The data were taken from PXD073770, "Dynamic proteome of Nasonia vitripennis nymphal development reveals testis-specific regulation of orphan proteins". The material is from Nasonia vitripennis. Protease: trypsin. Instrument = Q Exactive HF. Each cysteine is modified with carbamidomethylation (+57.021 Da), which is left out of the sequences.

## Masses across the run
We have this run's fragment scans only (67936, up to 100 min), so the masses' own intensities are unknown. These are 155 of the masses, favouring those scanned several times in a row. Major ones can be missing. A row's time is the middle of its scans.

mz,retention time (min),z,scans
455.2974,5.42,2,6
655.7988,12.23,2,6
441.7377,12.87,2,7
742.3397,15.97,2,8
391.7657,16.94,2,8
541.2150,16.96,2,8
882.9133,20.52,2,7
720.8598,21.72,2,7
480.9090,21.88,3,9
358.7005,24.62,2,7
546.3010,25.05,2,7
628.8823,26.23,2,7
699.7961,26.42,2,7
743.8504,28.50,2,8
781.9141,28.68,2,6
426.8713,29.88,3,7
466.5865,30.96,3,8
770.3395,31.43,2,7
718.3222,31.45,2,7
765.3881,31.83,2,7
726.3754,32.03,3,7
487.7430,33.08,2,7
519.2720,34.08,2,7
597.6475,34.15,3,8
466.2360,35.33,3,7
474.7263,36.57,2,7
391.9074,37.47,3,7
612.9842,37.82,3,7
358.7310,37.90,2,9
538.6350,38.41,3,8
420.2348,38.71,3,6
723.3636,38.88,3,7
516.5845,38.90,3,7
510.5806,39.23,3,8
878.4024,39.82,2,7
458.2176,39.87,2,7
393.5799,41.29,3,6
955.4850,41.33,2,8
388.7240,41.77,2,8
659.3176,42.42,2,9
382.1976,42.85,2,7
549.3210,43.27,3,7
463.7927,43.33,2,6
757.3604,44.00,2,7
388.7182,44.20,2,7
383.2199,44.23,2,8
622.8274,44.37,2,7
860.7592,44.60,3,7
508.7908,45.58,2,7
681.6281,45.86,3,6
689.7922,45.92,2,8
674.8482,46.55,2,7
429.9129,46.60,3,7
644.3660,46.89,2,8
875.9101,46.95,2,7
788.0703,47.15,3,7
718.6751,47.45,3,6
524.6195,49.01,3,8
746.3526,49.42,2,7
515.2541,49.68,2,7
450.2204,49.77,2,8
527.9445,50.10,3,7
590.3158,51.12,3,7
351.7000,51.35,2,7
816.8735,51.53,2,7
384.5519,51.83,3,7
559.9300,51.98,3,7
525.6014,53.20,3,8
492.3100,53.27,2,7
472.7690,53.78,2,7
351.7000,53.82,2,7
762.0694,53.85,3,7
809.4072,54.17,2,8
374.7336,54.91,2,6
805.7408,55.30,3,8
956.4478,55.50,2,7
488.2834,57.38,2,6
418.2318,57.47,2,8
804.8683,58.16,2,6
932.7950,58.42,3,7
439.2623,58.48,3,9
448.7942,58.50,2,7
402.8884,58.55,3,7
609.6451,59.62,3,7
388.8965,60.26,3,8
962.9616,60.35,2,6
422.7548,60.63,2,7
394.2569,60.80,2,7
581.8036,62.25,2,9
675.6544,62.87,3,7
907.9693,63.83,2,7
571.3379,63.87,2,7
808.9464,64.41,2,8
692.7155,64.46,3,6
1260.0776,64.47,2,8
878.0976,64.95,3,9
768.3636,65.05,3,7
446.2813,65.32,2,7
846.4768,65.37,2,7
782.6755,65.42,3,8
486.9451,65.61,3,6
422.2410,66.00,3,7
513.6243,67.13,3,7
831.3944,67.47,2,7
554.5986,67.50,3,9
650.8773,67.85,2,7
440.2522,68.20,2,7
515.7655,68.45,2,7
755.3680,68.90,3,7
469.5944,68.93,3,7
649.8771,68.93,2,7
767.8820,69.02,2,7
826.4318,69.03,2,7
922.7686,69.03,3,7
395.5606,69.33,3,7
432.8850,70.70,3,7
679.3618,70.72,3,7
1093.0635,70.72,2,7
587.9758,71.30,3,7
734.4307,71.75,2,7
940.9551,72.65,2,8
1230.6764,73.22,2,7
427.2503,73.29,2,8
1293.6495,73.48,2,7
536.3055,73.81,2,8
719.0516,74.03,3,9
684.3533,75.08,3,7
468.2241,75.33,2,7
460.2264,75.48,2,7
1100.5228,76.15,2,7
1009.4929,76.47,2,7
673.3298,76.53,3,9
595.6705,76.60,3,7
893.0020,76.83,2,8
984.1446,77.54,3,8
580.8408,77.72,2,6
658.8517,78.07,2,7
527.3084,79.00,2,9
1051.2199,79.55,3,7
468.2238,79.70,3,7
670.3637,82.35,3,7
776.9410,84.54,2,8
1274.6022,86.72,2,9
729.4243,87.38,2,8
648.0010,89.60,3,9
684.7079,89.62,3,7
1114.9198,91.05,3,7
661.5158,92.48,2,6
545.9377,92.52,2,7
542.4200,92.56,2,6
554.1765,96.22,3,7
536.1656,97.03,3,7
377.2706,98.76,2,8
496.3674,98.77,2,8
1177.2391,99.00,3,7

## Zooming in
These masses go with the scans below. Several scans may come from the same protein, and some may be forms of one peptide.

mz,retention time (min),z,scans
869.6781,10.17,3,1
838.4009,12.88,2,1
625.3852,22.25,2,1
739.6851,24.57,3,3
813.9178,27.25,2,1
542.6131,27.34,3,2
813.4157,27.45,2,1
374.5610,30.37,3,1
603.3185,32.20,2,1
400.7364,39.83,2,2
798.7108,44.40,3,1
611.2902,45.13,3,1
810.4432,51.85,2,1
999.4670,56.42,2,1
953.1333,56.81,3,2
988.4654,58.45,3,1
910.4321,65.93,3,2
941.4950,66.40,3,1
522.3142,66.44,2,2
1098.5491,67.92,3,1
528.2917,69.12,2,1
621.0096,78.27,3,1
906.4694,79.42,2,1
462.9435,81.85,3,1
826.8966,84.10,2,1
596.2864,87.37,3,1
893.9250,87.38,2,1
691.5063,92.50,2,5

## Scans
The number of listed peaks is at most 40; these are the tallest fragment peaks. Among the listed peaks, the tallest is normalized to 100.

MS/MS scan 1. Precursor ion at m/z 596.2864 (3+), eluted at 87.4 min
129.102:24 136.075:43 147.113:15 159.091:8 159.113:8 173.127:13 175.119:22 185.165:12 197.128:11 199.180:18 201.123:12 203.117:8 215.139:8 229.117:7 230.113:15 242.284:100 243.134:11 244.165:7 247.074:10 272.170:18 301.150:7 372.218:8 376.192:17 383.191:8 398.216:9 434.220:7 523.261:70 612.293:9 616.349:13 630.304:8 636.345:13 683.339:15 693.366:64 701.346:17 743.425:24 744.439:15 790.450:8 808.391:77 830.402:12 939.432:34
Matched peaks: 175.119 is y1 | 376.192 is y3 | 523.261 is y4 | 636.345 is y5 | 693.366 is y6 | 808.391 is y7 | 939.432 is y8 | 230.113 is b2 | 301.150 is b3 | 630.304 is b6 | 701.346 is b7 | 612.293 is b6-H2O | 683.339 is b7-H2O | 830.402 is b8-H2O | 173.127 is internal SL-CO | 201.123 is internal SL | 215.139 is internal LE-CO | 243.134 is internal LE | 247.074 is internal MD
Putative peptide: TQASLEAFMDGLFNSR
Assignment confidence: near certain, 99%
Not ruled out: none
From: Multiple inositol polyphosphate phosphatase 1 (A0A7M7PZ31)

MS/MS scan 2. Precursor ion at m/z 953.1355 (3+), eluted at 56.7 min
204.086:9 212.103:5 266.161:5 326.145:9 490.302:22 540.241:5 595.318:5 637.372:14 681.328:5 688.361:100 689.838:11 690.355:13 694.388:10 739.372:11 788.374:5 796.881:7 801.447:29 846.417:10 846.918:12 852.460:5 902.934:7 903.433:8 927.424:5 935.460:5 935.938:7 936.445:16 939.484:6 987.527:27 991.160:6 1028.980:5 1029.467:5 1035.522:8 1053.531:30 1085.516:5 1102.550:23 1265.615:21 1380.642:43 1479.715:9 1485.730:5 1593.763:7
Matched peaks: 688.361 is y6 | 801.447 is y7 | 987.527 is y8 | 1102.550 is y9 | 1265.615 is y10 | 1380.642 is y11 | 1479.715 is y12 | 1593.763 is y13 | 902.934 is y15++ | 266.161 is b2 | 595.318 is b5 | 694.388 is b6 | 852.460 is b8 | 939.484 is b9 | 1053.531 is b10 | 689.838 is b13++ | 739.372 is b14++ | 796.881 is b15++ | 935.938 is b17++ | 1028.980 is b18++ | 1085.516 is b19++ | 1035.522 is b10-H2O | 681.328 is b13-NH3++ | 788.374 is b15-NH3++ | 927.424 is b17-NH3++ | 212.103 is internal NP | 326.145 is internal NPN | 540.241 is internal PNNVD | 903.433 is y15++ 13C
Putative peptide: KHTVEVGTSNPNNVDYDWLPSETVR
Assignment confidence: very likely, 90%
Not ruled out: none
From: Translocon-associated protein subunit alpha (A0A7M6W5M3)

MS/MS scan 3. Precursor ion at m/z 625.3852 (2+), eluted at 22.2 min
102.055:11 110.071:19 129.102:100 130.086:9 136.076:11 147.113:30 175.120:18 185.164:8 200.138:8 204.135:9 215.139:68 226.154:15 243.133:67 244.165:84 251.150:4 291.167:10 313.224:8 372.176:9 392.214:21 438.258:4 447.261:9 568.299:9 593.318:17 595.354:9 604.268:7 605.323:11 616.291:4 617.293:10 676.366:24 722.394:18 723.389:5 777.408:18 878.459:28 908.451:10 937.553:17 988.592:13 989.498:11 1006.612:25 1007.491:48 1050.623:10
Matched peaks: 147.113 is y1 | 244.165 is y2 | 595.354 is y5 | 937.553 is y8 | 1050.623 is y9 | 200.138 is b2 | 313.224 is b3 | 447.261 is b8++ | 1006.612 is b9 | 129.102 is y1-H2O | 130.086 is y1-NH3 | 226.154 is y2-H2O | 438.258 is b8-H2O++ | 988.592 is b9-H2O | 110.071 is immonium H
Putative peptide: KAITQLHTLPK
Assignment confidence: near certain, 99%
Not ruled out: none
From: Multiple inositol polyphosphate phosphatase 1 (A0A7M7PZ31)
Probably mixed in: LEETTANVTSGK, charge 2, m/z 625.32; its peaks: 204.135 is y2 | 243.133 is b2 | 291.167 is y3 | 372.176 is b3 | 392.214 is y4 | 605.323 is y6 | 777.408 is y8 | 878.459 is y9

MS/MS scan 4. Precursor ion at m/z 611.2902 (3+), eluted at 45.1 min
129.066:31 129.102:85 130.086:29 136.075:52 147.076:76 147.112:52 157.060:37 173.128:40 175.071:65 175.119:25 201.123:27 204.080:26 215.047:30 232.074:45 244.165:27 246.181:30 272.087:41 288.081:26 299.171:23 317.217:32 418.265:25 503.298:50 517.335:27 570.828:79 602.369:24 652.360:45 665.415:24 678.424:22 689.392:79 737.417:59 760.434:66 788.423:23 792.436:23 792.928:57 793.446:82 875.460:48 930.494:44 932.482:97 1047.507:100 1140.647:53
Matched peaks: none
Putative peptide: not identified

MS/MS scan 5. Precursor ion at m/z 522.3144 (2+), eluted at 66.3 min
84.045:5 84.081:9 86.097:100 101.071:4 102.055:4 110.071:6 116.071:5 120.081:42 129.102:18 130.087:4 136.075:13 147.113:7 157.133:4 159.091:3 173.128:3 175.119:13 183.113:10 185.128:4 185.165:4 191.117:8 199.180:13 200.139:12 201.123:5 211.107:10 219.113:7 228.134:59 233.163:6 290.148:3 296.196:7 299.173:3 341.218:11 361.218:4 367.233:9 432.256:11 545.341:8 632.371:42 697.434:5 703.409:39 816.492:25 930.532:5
Matched peaks: 175.119 is y1 | 361.218 is y3 | 432.256 is y4 | 545.341 is y5 | 632.371 is y6 | 703.409 is y7 | 816.492 is y8 | 930.532 is y9 | 228.134 is b2 | 341.218 is b3 | 211.107 is b2-NH3 | 200.139 is a2 | 157.133 is internal LA-CO | 173.128 is internal SL-CO | 183.113 is internal SL-H2O | 185.128 is internal LA | 201.123 is internal SL | 299.173 is internal NLA | 86.097 is immonium L/I
Putative peptide: LNLASLASVR
Assignment confidence: near certain, 99%
Not ruled out: none
From: Retinol dehydrogenase 11 (A0A7M7GC46)

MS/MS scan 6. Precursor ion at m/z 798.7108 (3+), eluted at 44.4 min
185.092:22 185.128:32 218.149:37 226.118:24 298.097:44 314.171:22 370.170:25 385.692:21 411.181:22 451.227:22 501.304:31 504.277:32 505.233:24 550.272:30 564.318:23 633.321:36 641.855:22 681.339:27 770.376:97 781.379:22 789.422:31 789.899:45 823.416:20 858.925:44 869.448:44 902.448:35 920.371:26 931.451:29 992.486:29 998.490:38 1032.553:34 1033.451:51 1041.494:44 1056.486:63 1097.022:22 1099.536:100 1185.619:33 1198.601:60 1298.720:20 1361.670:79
Matched peaks: 218.149 is y2 | 504.277 is y6 | 633.321 is y7 | 770.376 is y8 | 385.692 is y8++ | 869.448 is y9 | 998.490 is y10 | 1099.536 is y11 | 550.272 is y11++ | 1198.601 is y12 | 1361.670 is y13 | 681.339 is y13++ | 823.416 is y16++ | 931.451 is y18++ | 1041.494 is y20++ | 185.092 is b2 | 370.170 is b4 | 920.371 is b9 | 1033.451 is b10 | 1097.022 is y21-NH3++ | 226.118 is internal PQ
Putative peptide: SPQGYTDNGIYVTEVHEGSAAAK
Assignment confidence: near certain, 99%
Not ruled out: none
From: PDZ domain-containing protein (A0A7M7M7B9)

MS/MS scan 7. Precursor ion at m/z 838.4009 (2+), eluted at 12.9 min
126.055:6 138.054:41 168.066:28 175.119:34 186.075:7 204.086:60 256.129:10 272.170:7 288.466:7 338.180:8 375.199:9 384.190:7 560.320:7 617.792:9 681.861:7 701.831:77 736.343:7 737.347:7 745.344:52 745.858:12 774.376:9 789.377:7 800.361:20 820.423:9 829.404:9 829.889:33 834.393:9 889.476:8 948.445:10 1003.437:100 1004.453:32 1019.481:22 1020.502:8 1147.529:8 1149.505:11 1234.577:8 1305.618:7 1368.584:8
Matched peaks: 175.119 is y1 | 375.199 is y3 | 834.393 is y7 | 948.445 is y8 | 1019.481 is y9 | 1147.529 is y10 | 1234.577 is y11 | 617.792 is y11++ | 1305.618 is y12 | 701.831 is y13++ | 745.344 is y14++ | 736.343 is y14-H2O++ | 256.129 is b3-H2O | 829.404 is parent-H2O++ | 829.889 is parent-NH3++ | 384.190 is internal PASQ
Putative peptide: VSSPASQANSKEDAER
Assignment confidence: near certain, 99%
Not ruled out: none
From: Retinol dehydrogenase 11 (A0A7M7GC46)

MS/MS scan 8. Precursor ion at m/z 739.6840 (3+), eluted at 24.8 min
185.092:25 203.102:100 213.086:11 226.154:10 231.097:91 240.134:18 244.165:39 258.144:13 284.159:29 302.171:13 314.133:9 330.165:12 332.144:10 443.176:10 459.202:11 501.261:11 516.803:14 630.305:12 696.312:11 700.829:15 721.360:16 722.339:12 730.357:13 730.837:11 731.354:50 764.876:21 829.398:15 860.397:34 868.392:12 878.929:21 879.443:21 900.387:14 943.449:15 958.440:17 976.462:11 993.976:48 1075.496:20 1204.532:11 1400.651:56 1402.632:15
Matched peaks: none
Putative peptide: no peptide assigned

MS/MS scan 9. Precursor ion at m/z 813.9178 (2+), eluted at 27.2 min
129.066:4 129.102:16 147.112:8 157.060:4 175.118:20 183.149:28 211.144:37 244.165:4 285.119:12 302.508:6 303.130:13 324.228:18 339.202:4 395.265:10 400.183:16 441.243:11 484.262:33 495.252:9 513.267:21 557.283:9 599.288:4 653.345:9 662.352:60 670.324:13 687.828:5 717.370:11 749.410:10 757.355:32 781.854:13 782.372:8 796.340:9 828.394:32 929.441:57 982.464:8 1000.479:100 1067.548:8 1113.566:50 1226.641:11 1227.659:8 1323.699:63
Matched peaks: 175.118 is y1 | 484.262 is y4 | 599.288 is y5 | 670.324 is y6 | 757.355 is y7 | 828.394 is y8 | 929.441 is y9 | 1000.479 is y10 | 1113.566 is y11 | 557.283 is y11++ | 1226.641 is y12 | 1323.699 is y13 | 662.352 is y13++ | 303.130 is b3 | 400.183 is b4 | 513.267 is b5 | 982.464 is y10-H2O | 653.345 is y13-H2O++ | 717.370 is y14-H2O++ | 157.060 is b2-H2O | 285.119 is b3-H2O | 495.252 is b5-H2O | 183.149 is internal PI-CO | 211.144 is internal PI | 324.228 is internal PII | 339.202 is internal QPI | 395.265 is internal PIIA
Putative peptide: SSQPIIATASADHTAR via the M+1 peak
Assignment confidence: near certain, 99%
Not ruled out: none
From: WD repeat-containing protein 37 (A0A7M7T7H9)

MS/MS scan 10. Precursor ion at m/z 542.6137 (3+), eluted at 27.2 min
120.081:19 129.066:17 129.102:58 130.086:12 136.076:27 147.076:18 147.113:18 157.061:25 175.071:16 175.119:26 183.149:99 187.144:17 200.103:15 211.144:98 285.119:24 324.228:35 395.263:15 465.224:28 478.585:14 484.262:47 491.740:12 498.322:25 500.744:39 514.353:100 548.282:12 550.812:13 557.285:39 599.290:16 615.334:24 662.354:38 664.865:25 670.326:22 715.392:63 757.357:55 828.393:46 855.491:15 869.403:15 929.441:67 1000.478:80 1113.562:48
Matched peaks: 175.119 is y1 | 484.262 is y4 | 599.290 is y5 | 670.326 is y6 | 757.357 is y7 | 828.393 is y8 | 929.441 is y9 | 465.224 is y9++ | 1000.478 is y10 | 500.744 is y10++ | 1113.562 is y11 | 557.285 is y11++ | 662.354 is y13++ | 175.071 is b2 | 491.740 is y10-H2O++ | 548.282 is y11-H2O++ | 157.061 is b2-H2O | 285.119 is b3-H2O | 147.076 is a2 | 183.149 is internal PI-CO | 211.144 is internal PI | 324.228 is internal PII | 395.263 is internal PIIA
Putative peptide: SSQPIIATASADHTAR
Assignment confidence: near certain, 99%
Not ruled out: none
From: WD repeat-containing protein 37 (A0A7M7T7H9)

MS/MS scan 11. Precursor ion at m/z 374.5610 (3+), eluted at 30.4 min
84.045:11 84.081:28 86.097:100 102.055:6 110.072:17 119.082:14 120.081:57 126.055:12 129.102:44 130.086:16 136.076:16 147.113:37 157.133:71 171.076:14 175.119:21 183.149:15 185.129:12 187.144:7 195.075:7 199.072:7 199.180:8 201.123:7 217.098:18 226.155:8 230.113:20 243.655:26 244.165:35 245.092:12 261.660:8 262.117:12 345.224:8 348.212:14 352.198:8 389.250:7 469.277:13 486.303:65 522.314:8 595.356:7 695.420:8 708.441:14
Compared with scan 3, this peptide measures about 128.09 Da lighter. The peaks in common include scan 3's y1, y2 and y5. Moved by the same mass: that scan's b3 to 185.129 (b2 here).
Matched peaks: 147.113 is y1 | 244.165 is y2 | 595.356 is y5 | 708.441 is y6 | 469.277 is y8++ | 185.129 is b2 | 129.102 is y1-H2O | 130.086 is y1-NH3 | 226.155 is y2-H2O | 157.133 is a2 | 352.198 is internal LHT | 84.045 is immonium Q-NH3 | 84.081 is immonium K-NH3 | 86.097 is immonium L/I | 110.072 is immonium H
Putative peptide: AITQLHTLPK
Assignment confidence: near certain, 99%
Not ruled out: none
From: Multiple inositol polyphosphate phosphatase 1 (A0A7M7PZ31)

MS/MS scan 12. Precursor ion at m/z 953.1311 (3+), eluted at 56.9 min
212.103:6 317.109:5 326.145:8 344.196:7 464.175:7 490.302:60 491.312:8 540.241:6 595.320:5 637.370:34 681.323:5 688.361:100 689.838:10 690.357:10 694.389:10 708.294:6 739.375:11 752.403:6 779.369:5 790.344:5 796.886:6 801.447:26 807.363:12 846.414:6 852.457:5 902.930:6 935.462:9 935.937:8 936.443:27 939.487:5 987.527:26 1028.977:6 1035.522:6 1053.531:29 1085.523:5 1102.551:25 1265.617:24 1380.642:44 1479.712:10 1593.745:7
The same precursor as scan 2 and at about the same time. Shared peaks include that scan's y7, y8, y9, y10, y11, y12, y13 and y15++.
Matched peaks: 688.361 is y6 | 801.447 is y7 | 987.527 is y8 | 1102.551 is y9 | 1265.617 is y10 | 1380.642 is y11 | 1479.712 is y12 | 1593.745 is y13 | 902.930 is y15++ | 595.320 is b5 | 694.389 is b6 | 852.457 is b8 | 939.487 is b9 | 1053.531 is b10 | 689.838 is b13++ | 739.375 is b14++ | 796.886 is b15++ | 935.937 is b17++ | 1028.977 is b18++ | 1085.523 is b19++ | 1035.522 is b10-H2O | 681.323 is b13-NH3++ | 212.103 is internal NP | 326.145 is internal NPN | 540.241 is internal PNNVD
Putative peptide: KHTVEVGTSNPNNVDYDWLPSETVR
Assignment confidence: near certain, 99%
Not ruled out: none
From: Translocon-associated protein subunit alpha (A0A7M6W5M3)

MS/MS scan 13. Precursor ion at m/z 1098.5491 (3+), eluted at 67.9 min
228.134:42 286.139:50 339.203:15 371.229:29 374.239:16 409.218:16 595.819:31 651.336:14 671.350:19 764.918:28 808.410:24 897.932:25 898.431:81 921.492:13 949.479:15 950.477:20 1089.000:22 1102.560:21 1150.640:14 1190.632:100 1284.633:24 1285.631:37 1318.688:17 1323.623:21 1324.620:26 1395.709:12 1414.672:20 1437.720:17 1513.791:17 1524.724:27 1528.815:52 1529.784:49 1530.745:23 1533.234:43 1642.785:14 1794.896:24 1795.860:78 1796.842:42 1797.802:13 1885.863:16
Matched peaks: 409.218 is y3 | 671.350 is y5 | 808.410 is y6 | 921.492 is y7 | 1190.632 is y10 | 595.819 is y10++ | 1318.688 is y11 | 1528.815 is y13 | 764.918 is y13++ | 1102.560 is y20++ | 1533.234 is y28++ | 228.134 is b2 | 651.336 is y11-NH3++ | 1524.724 is y28-NH3++ | 286.139 is internal STP | 339.203 is internal PLQ
Putative peptide: VQSSTDTELQSQQSGSTPLQPTALHYVSFR via the M+1 peak
Assignment confidence: very likely, 90%
Not ruled out: none
From: WD repeat-containing protein 37 (A0A7M7T7H9)

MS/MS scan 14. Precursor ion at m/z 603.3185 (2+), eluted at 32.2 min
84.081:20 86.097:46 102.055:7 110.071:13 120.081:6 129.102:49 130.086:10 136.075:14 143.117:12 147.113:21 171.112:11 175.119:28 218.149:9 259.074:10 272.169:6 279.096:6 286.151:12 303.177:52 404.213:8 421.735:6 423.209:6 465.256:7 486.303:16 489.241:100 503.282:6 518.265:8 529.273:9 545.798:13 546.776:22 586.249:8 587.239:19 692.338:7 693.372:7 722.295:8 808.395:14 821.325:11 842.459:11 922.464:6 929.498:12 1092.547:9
Matched peaks: 175.119 is y1 | 693.372 is y5 | 808.395 is y6 | 518.265 is y9++ | 1092.547 is y10 | 546.776 is y10++ | 171.112 is b2 | 143.117 is a2 | 84.081 is immonium K-NH3 | 86.097 is immonium L/I | 120.081 is immonium F
Putative peptide: IGGGIDQDFKR
Assignment confidence: near certain, 99%
Not ruled out: none
From: PDZ domain-containing protein (A0A7M7M7B9)
Probably mixed in: EM[Oxidation]SPELVADAK, charge 2, m/z 603.29; its peaks: 147.113 is y1 | 218.149 is y2 | 404.213 is y4 | 503.282 is y5 | 842.459 is y8 | 929.498 is y9

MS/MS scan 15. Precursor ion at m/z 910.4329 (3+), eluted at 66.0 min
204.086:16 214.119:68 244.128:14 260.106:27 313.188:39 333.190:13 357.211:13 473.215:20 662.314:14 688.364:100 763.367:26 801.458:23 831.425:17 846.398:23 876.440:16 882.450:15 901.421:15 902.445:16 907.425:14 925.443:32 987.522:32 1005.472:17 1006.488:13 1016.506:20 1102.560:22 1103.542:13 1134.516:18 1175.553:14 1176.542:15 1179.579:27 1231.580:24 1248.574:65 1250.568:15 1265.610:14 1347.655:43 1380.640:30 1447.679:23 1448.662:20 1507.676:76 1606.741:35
Against scan 12, this peptide measures about 128.09 Da lighter. Shared peaks include that scan's y6, y7, y8, y9, y10 and y11. Moved by the same mass: that scan's b10 to 925.443 (b9 here).
Matched peaks: 688.364 is y6 | 801.458 is y7 | 987.522 is y8 | 1102.560 is y9 | 1265.610 is y10 | 1380.640 is y11 | 925.443 is b9 | 1250.568 is b12 | 244.128 is y4-NH3++ | 1248.574 is y10-NH3 | 907.425 is b9-H2O | 1005.472 is b10-NH3
Putative peptide: HTVEVGTSNPNNVDYDWLPSETVR
Assignment confidence: very likely, 90%
Not ruled out: none
From: Translocon-associated protein subunit alpha (A0A7M6W5M3)

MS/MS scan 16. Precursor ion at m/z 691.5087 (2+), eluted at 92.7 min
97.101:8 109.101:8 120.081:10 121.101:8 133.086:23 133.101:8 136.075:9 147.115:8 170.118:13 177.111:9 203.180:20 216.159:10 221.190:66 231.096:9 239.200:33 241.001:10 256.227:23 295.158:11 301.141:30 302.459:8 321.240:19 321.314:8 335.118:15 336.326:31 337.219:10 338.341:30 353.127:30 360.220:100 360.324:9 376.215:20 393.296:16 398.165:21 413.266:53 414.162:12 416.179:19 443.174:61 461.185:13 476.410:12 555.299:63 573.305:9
Matched peaks: none
Putative peptide: no peptide assigned

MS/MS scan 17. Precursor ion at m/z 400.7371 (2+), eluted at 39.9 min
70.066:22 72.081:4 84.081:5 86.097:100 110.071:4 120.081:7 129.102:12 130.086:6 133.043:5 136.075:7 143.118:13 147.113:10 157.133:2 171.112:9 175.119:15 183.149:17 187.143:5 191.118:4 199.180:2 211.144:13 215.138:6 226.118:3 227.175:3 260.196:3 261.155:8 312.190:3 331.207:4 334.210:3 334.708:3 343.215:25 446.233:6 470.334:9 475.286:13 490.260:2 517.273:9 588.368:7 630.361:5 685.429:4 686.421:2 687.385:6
Matched peaks: 147.113 is y1 | 260.196 is y2 | 470.334 is y4 | 630.361 is y5 | 687.385 is y6 | 171.112 is b2 | 129.102 is y1-H2O | 130.086 is y1-NH3 | 143.118 is a2 | 183.149 is internal PL-CO | 199.180 is internal LL-CO | 211.144 is internal PL | 227.175 is internal LL | 70.066 is immonium P | 84.081 is immonium K-NH3 | 86.097 is immonium L/I | 133.043 is immonium C(cam)
Putative peptide: LGCPLLK
Assignment confidence: near certain, 99%
Not ruled out: none
From: Multiple inositol polyphosphate phosphatase 1 (A0A7M7PZ31)

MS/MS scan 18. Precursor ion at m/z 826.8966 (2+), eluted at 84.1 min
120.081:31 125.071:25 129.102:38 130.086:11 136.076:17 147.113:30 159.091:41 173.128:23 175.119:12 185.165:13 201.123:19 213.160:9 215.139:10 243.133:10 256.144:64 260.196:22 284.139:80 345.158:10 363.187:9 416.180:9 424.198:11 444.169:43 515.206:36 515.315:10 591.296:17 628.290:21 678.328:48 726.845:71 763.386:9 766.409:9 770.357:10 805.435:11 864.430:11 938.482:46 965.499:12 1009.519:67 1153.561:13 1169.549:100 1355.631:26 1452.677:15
Matched peaks: 147.113 is y1 | 260.196 is y2 | 591.296 is y5 | 678.328 is y6 | 938.482 is y8 | 1009.519 is y9 | 1169.549 is y10 | 1355.631 is y11 | 1452.677 is y12 | 726.845 is y12++ | 770.357 is y13++ | 201.123 is b2 | 129.102 is y1-H2O | 130.086 is y1-NH3 | 173.128 is a2 | 215.139 is internal EL-CO | 243.133 is internal EL | 256.144 is internal PW-CO | 284.139 is internal PW | 345.158 is internal CAI | 444.169 is internal PWC | 515.206 is internal PWCA | 628.290 is internal PWCAI | 120.081 is immonium F | 159.091 is immonium W
Putative peptide: LSPWCAIFSSDELK
Assignment confidence: very likely, 90%
Not ruled out: none
From: Multiple inositol polyphosphate phosphatase 1 (A0A7M7PZ31)

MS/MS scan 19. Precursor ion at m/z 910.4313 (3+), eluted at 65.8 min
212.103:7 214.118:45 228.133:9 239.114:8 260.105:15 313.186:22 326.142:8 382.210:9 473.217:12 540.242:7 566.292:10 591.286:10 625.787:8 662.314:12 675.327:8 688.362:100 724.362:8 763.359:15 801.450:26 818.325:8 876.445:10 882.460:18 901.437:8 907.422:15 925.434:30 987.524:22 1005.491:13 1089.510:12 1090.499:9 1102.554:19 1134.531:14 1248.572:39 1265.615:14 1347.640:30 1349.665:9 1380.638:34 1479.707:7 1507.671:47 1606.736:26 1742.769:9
Same precursor as scan 15 and at about the same time. The peaks in common include that scan's b9, y6, y7, y8, y9, y10 and y11.
Matched peaks: 688.362 is y6 | 801.450 is y7 | 987.524 is y8 | 1102.554 is y9 | 1265.615 is y10 | 1380.638 is y11 | 1479.707 is y12 | 239.114 is b2 | 566.292 is b5 | 724.362 is b7 | 925.434 is b9 | 625.787 is b12++ | 1349.665 is b13 | 675.327 is b13++ | 1742.769 is b16 | 1248.572 is y10-NH3 | 907.422 is b9-H2O | 212.103 is internal NP | 214.118 is internal NV | 540.242 is internal PNNVD
Putative peptide: HTVEVGTSNPNNVDYDWLPSETVR
Assignment confidence: very likely, 90%
Not ruled out: none
From: Translocon-associated protein subunit alpha (A0A7M6W5M3)

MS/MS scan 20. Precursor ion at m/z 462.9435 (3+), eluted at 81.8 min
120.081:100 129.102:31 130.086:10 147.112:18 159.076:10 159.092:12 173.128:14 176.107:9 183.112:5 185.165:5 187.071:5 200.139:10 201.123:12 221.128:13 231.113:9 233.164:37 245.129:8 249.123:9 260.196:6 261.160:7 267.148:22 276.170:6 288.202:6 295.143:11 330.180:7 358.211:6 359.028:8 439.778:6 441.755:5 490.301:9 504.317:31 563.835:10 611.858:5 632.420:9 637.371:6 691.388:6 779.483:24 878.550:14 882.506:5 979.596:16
Matched peaks: 147.112 is y1 | 260.196 is y2 | 504.317 is y4 | 779.483 is y6 | 878.550 is y7 | 439.778 is y7++ | 979.596 is y8 | 490.301 is y8++ | 563.835 is y9++ | 637.371 is y10++ | 261.160 is b2 | 129.102 is y1-H2O | 130.086 is y1-NH3 | 611.858 is b10-H2O++ | 233.164 is a2 | 173.128 is internal TV-CO | 183.112 is internal TV-H2O | 201.123 is internal TV | 221.128 is internal FT-CO | 231.113 is internal FT-H2O | 245.129 is internal PF | 249.123 is internal FT | 267.148 is internal FF-CO | 276.170 is internal FK | 295.143 is internal FF | 358.211 is internal PFI | 120.081 is immonium F
Putative peptide: LFFTVFKPFIK
Assignment confidence: near certain, 99%
Not ruled out: none
From: Retinol dehydrogenase 11 (A0A7M7GC46)

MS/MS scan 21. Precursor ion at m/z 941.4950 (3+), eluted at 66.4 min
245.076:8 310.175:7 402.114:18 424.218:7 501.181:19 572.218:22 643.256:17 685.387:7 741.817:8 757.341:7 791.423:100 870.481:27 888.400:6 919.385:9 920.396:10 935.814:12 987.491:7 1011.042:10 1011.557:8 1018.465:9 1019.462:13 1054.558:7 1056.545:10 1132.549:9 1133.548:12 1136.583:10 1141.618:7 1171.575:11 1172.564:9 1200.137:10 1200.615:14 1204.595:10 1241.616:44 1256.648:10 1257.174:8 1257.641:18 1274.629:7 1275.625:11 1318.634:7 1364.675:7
Matched peaks: 310.175 is y2 | 424.218 is y3 | 1241.616 is y10 | 987.491 is b8 | 685.387 is b11++ | 791.423 is b13++ | 1011.042 is b17++ | 1054.558 is b18++ | 1200.137 is b20++ | 1204.595 is y20-NH3++ | 935.814 is parent-NH3+++
Putative peptide: RLQSEFPEILRPDPQTISYQNYK
Assignment confidence: very likely, 90%
Not ruled out: none
From: Multiple inositol polyphosphate phosphatase 1 (A0A7M7PZ31)

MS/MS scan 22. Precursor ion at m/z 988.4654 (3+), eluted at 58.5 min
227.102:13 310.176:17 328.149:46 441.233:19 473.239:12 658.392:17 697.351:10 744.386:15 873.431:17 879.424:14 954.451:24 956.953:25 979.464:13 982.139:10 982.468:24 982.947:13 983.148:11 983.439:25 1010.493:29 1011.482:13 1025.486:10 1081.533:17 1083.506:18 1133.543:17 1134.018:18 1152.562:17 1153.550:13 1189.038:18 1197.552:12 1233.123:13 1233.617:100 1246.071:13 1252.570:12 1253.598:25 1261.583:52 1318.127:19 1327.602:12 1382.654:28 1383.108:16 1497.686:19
Matched peaks: 310.176 is y2 | 473.239 is y3 | 744.386 is y6 | 873.431 is y7 | 1010.493 is y8 | 1081.533 is y9 | 1152.562 is y10 | 1382.654 is y12 | 1497.686 is y13 | 982.947 is y17++ | 1197.552 is y21++ | 1261.583 is y23++ | 1318.127 is y24++ | 954.451 is y26+++ | 328.149 is b3 | 441.233 is b4 | 697.351 is b7 | 1189.038 is b23++ | 1252.570 is y23-H2O++ | 982.139 is parent-H2O+++ | 982.468 is parent-NH3+++ | 227.102 is internal PE
Putative peptide: TPELGAQTSIHCAVDETAAHETGLYYK via the M+1 peak
Assignment confidence: near certain, 99%
Not ruled out: none
From: Retinol dehydrogenase 11 (A0A7M7GC46)

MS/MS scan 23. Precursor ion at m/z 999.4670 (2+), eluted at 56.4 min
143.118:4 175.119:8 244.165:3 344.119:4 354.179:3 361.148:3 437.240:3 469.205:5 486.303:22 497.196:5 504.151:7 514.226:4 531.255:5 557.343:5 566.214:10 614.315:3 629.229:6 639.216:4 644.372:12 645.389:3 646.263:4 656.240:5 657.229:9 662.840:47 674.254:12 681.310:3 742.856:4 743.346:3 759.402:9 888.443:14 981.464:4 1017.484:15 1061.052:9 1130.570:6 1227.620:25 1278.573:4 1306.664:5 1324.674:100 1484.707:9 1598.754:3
Matched peaks: 175.119 is y1 | 486.303 is y4 | 557.343 is y5 | 644.372 is y6 | 759.402 is y7 | 888.443 is y8 | 1017.484 is y9 | 1130.570 is y10 | 1227.620 is y11 | 614.315 is y11++ | 1324.674 is y12 | 662.840 is y12++ | 1484.707 is y13 | 742.856 is y13++ | 1598.754 is y14 | 514.226 is b6 | 674.254 is b7 | 1306.664 is y12-H2O | 497.196 is b6-NH3 | 656.240 is b7-H2O | 657.229 is b7-NH3 | 143.118 is a2 | 646.263 is a7 | 344.119 is internal GGDN | 437.240 is internal PPLE | 681.310 is internal PPLEED
Putative peptide: GIGGDNCPPLEEDSAPTLR
Assignment confidence: near certain, 99%
Not ruled out: none
From: WD repeat-containing protein 37 (A0A7M7T7H9)

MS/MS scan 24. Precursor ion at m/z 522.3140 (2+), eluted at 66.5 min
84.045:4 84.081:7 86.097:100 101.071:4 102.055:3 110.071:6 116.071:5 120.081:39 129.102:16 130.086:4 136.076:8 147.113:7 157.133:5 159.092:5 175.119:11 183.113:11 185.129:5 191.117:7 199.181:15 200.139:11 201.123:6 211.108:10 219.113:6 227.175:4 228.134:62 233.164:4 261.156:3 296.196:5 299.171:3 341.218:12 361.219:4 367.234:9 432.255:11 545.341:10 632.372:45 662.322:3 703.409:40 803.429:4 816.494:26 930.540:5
The same precursor as scan 5 and at about the same time. The peaks in common include scan 5's y1, y3, y4, y5, y6, y7, y8 and y9.
Matched peaks: 175.119 is y1 | 361.219 is y3 | 432.255 is y4 | 545.341 is y5 | 632.372 is y6 | 703.409 is y7 | 816.494 is y8 | 930.540 is y9 | 228.134 is b2 | 341.218 is b3 | 211.108 is b2-NH3 | 200.139 is a2 | 157.133 is internal LA-CO | 183.113 is internal SL-H2O | 185.129 is internal LA | 201.123 is internal SL | 299.171 is internal NLA | 86.097 is immonium L/I
Putative peptide: LNLASLASVR
Assignment confidence: near certain, 99%
Not ruled out: none
From: Retinol dehydrogenase 11 (A0A7M7GC46)

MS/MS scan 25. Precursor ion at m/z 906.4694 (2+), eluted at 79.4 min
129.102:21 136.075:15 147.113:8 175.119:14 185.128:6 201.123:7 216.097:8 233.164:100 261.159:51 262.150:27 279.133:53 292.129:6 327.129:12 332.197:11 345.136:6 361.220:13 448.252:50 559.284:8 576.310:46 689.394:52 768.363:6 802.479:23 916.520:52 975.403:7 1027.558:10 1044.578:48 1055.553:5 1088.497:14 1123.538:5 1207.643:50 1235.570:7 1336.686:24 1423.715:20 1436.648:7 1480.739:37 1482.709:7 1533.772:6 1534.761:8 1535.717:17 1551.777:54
Matched peaks: 175.119 is y1 | 262.150 is y2 | 361.220 is y3 | 448.252 is y4 | 576.310 is y5 | 689.394 is y6 | 802.479 is y7 | 916.520 is y8 | 1044.578 is y9 | 1207.643 is y10 | 1336.686 is y11 | 1423.715 is y12 | 1480.739 is y13 | 1551.777 is y14 | 261.159 is b2 | 332.197 is b3 | 768.363 is b7 | 1123.538 is b10 | 559.284 is y5-NH3 | 1027.558 is y9-NH3 | 1534.761 is y14-NH3 | 233.164 is a2 | 185.128 is internal IA | 216.097 is internal QS | 292.129 is internal YQ | 136.075 is immonium Y
Putative peptide: FIAGSEYQNLLQSVSR
Assignment confidence: near certain, 99%
Not ruled out: none
From: Multiple inositol polyphosphate phosphatase 1 (A0A7M7PZ31)

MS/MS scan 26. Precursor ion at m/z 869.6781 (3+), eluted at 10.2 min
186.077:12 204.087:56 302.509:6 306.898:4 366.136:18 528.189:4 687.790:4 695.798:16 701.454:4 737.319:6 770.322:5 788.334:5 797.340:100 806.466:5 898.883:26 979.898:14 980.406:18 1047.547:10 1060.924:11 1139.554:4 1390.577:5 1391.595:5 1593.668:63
Matched peaks: none
Putative peptide: no confident match

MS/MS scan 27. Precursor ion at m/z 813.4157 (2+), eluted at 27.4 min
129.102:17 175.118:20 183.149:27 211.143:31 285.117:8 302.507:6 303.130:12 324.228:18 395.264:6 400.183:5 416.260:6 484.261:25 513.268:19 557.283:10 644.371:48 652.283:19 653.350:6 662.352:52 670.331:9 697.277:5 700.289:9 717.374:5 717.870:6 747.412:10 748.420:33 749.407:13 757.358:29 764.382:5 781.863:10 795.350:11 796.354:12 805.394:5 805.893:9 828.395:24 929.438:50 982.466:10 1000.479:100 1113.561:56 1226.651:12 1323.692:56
The same neutral mass as scan 10, in a different charge state and at about the same time. Recurring here: scan 10's y6, y7, y8, y9, y10, y11, y11++ and y13++.
Matched peaks: 175.118 is y1 | 484.261 is y4 | 670.331 is y6 | 757.358 is y7 | 828.395 is y8 | 929.438 is y9 | 1000.479 is y10 | 1113.561 is y11 | 557.283 is y11++ | 1226.651 is y12 | 1323.692 is y13 | 662.352 is y13++ | 303.130 is b3 | 400.183 is b4 | 513.268 is b5 | 982.466 is y10-H2O | 653.350 is y13-H2O++ | 717.374 is y14-H2O++ | 717.870 is y14-NH3++ | 285.117 is b3-H2O | 183.149 is internal PI-CO | 211.143 is internal PI | 324.228 is internal PII | 395.264 is internal PIIA
Putative peptide: SSQPIIATASADHTAR
Assignment confidence: near certain, 99%
Not ruled out: none
From: WD repeat-containing protein 37 (A0A7M7T7H9)

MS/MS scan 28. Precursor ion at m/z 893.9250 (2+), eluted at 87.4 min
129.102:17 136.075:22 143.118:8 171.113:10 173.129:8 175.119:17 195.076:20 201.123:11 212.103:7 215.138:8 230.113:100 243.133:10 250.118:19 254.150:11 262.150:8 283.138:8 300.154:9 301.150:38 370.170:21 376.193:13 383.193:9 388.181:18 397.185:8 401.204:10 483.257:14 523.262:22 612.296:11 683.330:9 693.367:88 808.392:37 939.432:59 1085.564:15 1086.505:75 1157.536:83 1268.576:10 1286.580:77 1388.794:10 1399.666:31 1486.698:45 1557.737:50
Same neutral mass as scan 1, at another charge and at about the same time. Shared peaks include scan 1's b2, b3, y1, y3, y4, y6, y7 and y8.
Matched peaks: 175.119 is y1 | 262.150 is y2 | 376.193 is y3 | 523.262 is y4 | 693.367 is y6 | 808.392 is y7 | 939.432 is y8 | 1086.505 is y9 | 1157.536 is y10 | 1286.580 is y11 | 1399.666 is y12 | 1486.698 is y13 | 1557.737 is y14 | 230.113 is b2 | 301.150 is b3 | 388.181 is b4 | 1268.576 is y11-H2O | 212.103 is b2-H2O | 283.138 is b3-H2O | 370.170 is b4-H2O | 483.257 is b5-H2O | 612.296 is b6-H2O | 683.330 is b7-H2O | 143.118 is internal GL-CO | 171.113 is internal GL | 173.129 is internal SL-CO | 201.123 is internal SL | 215.138 is internal LE-CO | 243.133 is internal LE | 401.204 is internal ASLE
Putative peptide: TQASLEAFMDGLFNSR
Assignment confidence: near certain, 99%
Not ruled out: none
From: Multiple inositol polyphosphate phosphatase 1 (A0A7M7PZ31)

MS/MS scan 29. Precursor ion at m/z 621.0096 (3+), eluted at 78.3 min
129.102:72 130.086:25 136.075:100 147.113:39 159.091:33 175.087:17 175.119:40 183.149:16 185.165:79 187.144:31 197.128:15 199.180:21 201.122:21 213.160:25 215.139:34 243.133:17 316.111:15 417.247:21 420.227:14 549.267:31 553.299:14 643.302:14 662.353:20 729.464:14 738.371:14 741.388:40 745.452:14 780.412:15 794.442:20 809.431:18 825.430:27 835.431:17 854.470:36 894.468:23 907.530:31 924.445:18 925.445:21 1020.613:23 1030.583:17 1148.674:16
Matched peaks: 147.113 is y1 | 741.388 is y7 | 854.470 is y8 | 553.299 is b5 | 894.468 is b8 | 129.102 is y1-H2O | 130.086 is y1-NH3 | 183.149 is a2
Putative peptide: IPVENINNLLDAAHSLK
Assignment confidence: very likely, 90%
Not ruled out: none
From: BTB domain-containing protein (100121492, A0A7M7HD37)
Probably mixed in: DKDQGVYEDFIECLK, charge 3, m/z 620.29; its peaks: 420.227 is y3 | 549.267 is y4 | 643.302 is b6 | 662.353 is y5 | 924.445 is y7

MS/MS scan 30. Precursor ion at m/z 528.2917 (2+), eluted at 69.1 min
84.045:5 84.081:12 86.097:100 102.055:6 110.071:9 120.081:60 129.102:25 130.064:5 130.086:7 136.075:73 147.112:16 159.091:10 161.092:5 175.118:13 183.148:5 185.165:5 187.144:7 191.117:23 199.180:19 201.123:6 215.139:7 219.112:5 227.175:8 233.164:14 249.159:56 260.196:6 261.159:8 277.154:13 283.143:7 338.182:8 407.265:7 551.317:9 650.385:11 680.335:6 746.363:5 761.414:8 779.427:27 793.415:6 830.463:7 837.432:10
Matched peaks: 147.112 is y1 | 260.196 is y2 | 407.265 is y3 | 551.317 is y5 | 650.385 is y6 | 779.427 is y7 | 277.154 is b2 | 129.102 is y1-H2O | 130.086 is y1-NH3 | 761.414 is y7-H2O | 249.159 is a2 | 233.164 is internal FL-CO | 261.159 is internal FL | 84.045 is immonium E-H2O | 84.081 is immonium K-NH3 | 86.097 is immonium L/I | 102.055 is immonium E | 120.081 is immonium F | 136.075 is immonium Y
Putative peptide: YIEVGSFLK
Assignment confidence: near certain, 99%
Not ruled out: none
From: Ubiquitin carboxyl-terminal hydrolase MINDY (100121364, A0A7M7G6Z6)

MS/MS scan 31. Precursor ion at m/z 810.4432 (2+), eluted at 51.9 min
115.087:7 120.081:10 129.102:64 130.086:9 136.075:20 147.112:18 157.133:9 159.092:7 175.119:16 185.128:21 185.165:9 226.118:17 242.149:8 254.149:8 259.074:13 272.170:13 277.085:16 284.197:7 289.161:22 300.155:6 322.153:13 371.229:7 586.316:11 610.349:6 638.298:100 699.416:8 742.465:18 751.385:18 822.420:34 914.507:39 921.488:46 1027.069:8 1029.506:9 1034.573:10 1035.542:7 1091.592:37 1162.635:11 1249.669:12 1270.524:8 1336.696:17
Matched peaks: 175.119 is y1 | 289.161 is y2 | 638.298 is y5 | 751.385 is y6 | 822.420 is y7 | 921.488 is y8 | 1034.573 is y9 | 1091.592 is y10 | 1162.635 is y11 | 1249.669 is y12 | 1336.696 is y13 | 185.128 is b2 | 284.197 is b3 | 371.229 is b4 | 586.316 is b7 | 157.133 is a2 | 242.149 is internal AGI
Putative peptide: LAVSSAGIVAIPHDNR
Assignment confidence: near certain, 99%
Not ruled out: none
From: WD repeat-containing protein 37 (A0A7M7T7H9)

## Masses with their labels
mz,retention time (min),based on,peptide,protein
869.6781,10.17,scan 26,unlabelled,-
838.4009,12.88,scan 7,VSSPASQANSKEDAER,Retinol dehydrogenase 11 (A0A7M7GC46)
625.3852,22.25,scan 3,KAITQLHTLPK,Multiple inositol polyphosphate phosphatase 1 (A0A7M7PZ31)
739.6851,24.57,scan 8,unlabelled,-
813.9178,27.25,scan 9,SSQPIIATASADHTAR via the M+1 peak,WD repeat-containing protein 37 (A0A7M7T7H9)
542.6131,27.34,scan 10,SSQPIIATASADHTAR,WD repeat-containing protein 37 (A0A7M7T7H9)
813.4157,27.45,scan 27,SSQPIIATASADHTAR,WD repeat-containing protein 37 (A0A7M7T7H9)
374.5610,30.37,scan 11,AITQLHTLPK,Multiple inositol polyphosphate phosphatase 1 (A0A7M7PZ31)
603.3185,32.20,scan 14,IGGGIDQDFKR,PDZ domain-containing protein (A0A7M7M7B9)
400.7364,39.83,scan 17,LGCPLLK,Multiple inositol polyphosphate phosphatase 1 (A0A7M7PZ31)
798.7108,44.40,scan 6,SPQGYTDNGIYVTEVHEGSAAAK,PDZ domain-containing protein (A0A7M7M7B9)
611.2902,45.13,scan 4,unlabelled,-
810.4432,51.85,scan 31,LAVSSAGIVAIPHDNR,WD repeat-containing protein 37 (A0A7M7T7H9)
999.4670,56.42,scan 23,GIGGDNCPPLEEDSAPTLR,WD repeat-containing protein 37 (A0A7M7T7H9)
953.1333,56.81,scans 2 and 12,KHTVEVGTSNPNNVDYDWLPSETVR,Translocon-associated protein subunit alpha (A0A7M6W5M3)
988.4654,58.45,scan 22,TPELGAQTSIHCAVDETAAHETGLYYK via the M+1 peak,Retinol dehydrogenase 11 (A0A7M7GC46)
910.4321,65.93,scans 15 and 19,HTVEVGTSNPNNVDYDWLPSETVR,Translocon-associated protein subunit alpha (A0A7M6W5M3)
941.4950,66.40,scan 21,RLQSEFPEILRPDPQTISYQNYK,Multiple inositol polyphosphate phosphatase 1 (A0A7M7PZ31)
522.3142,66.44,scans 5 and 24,LNLASLASVR,Retinol dehydrogenase 11 (A0A7M7GC46)
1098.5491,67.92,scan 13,VQSSTDTELQSQQSGSTPLQPTALHYVSFR via the M+1 peak,WD repeat-containing protein 37 (A0A7M7T7H9)
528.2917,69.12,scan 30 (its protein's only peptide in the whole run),YIEVGSFLK,Ubiquitin carboxyl-terminal hydrolase MINDY (A0A7M7G6Z6) (rests on one peptide)
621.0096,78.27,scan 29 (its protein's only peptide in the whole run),IPVENINNLLDAAHSLK,BTB domain-containing protein (A0A7M7HD37) (rests on one peptide)
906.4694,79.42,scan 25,FIAGSEYQNLLQSVSR,Multiple inositol polyphosphate phosphatase 1 (A0A7M7PZ31)
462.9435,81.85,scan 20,LFFTVFKPFIK,Retinol dehydrogenase 11 (A0A7M7GC46)
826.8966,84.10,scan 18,LSPWCAIFSSDELK,Multiple inositol polyphosphate phosphatase 1 (A0A7M7PZ31)
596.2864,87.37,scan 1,TQASLEAFMDGLFNSR,Multiple inositol polyphosphate phosphatase 1 (A0A7M7PZ31)
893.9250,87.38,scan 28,TQASLEAFMDGLFNSR,Multiple inositol polyphosphate phosphatase 1 (A0A7M7PZ31)
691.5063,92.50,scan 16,unlabelled,-

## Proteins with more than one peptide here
- Scans 1, 3, 11, 17, 18, 21, 25 and 28: 7 peptides of Multiple inositol polyphosphate phosphatase 1 (A0A7M7PZ31). These scans cover residues 78-88, 144-166, 175-190, 230-245, 276-289 and 313-319 of its 477 residues.
- Scans 2, 12, 15 and 19: 2 peptides of Translocon-associated protein subunit alpha (A0A7M6W5M3). These scans cover residues 230-254 of its 280 residues.
- Scans 5, 7, 20, 22 and 24: 4 peptides of Retinol dehydrogenase 11 (A0A7M7GC46). These scans cover residues 85-94, 243-280 and 284-299 of its 330 residues.
- Scans 6 and 14: 2 peptides of PDZ domain-containing protein (A0A7M7M7B9). These scans cover residues 44-77 of its 124 residues.
- Scans 9, 10, 13, 23, 27 and 31: 4 peptides of WD repeat-containing protein 37 (A0A7M7T7H9). These scans cover residues 25-54, 187-202, 271-289 and 431-446 of its 508 residues.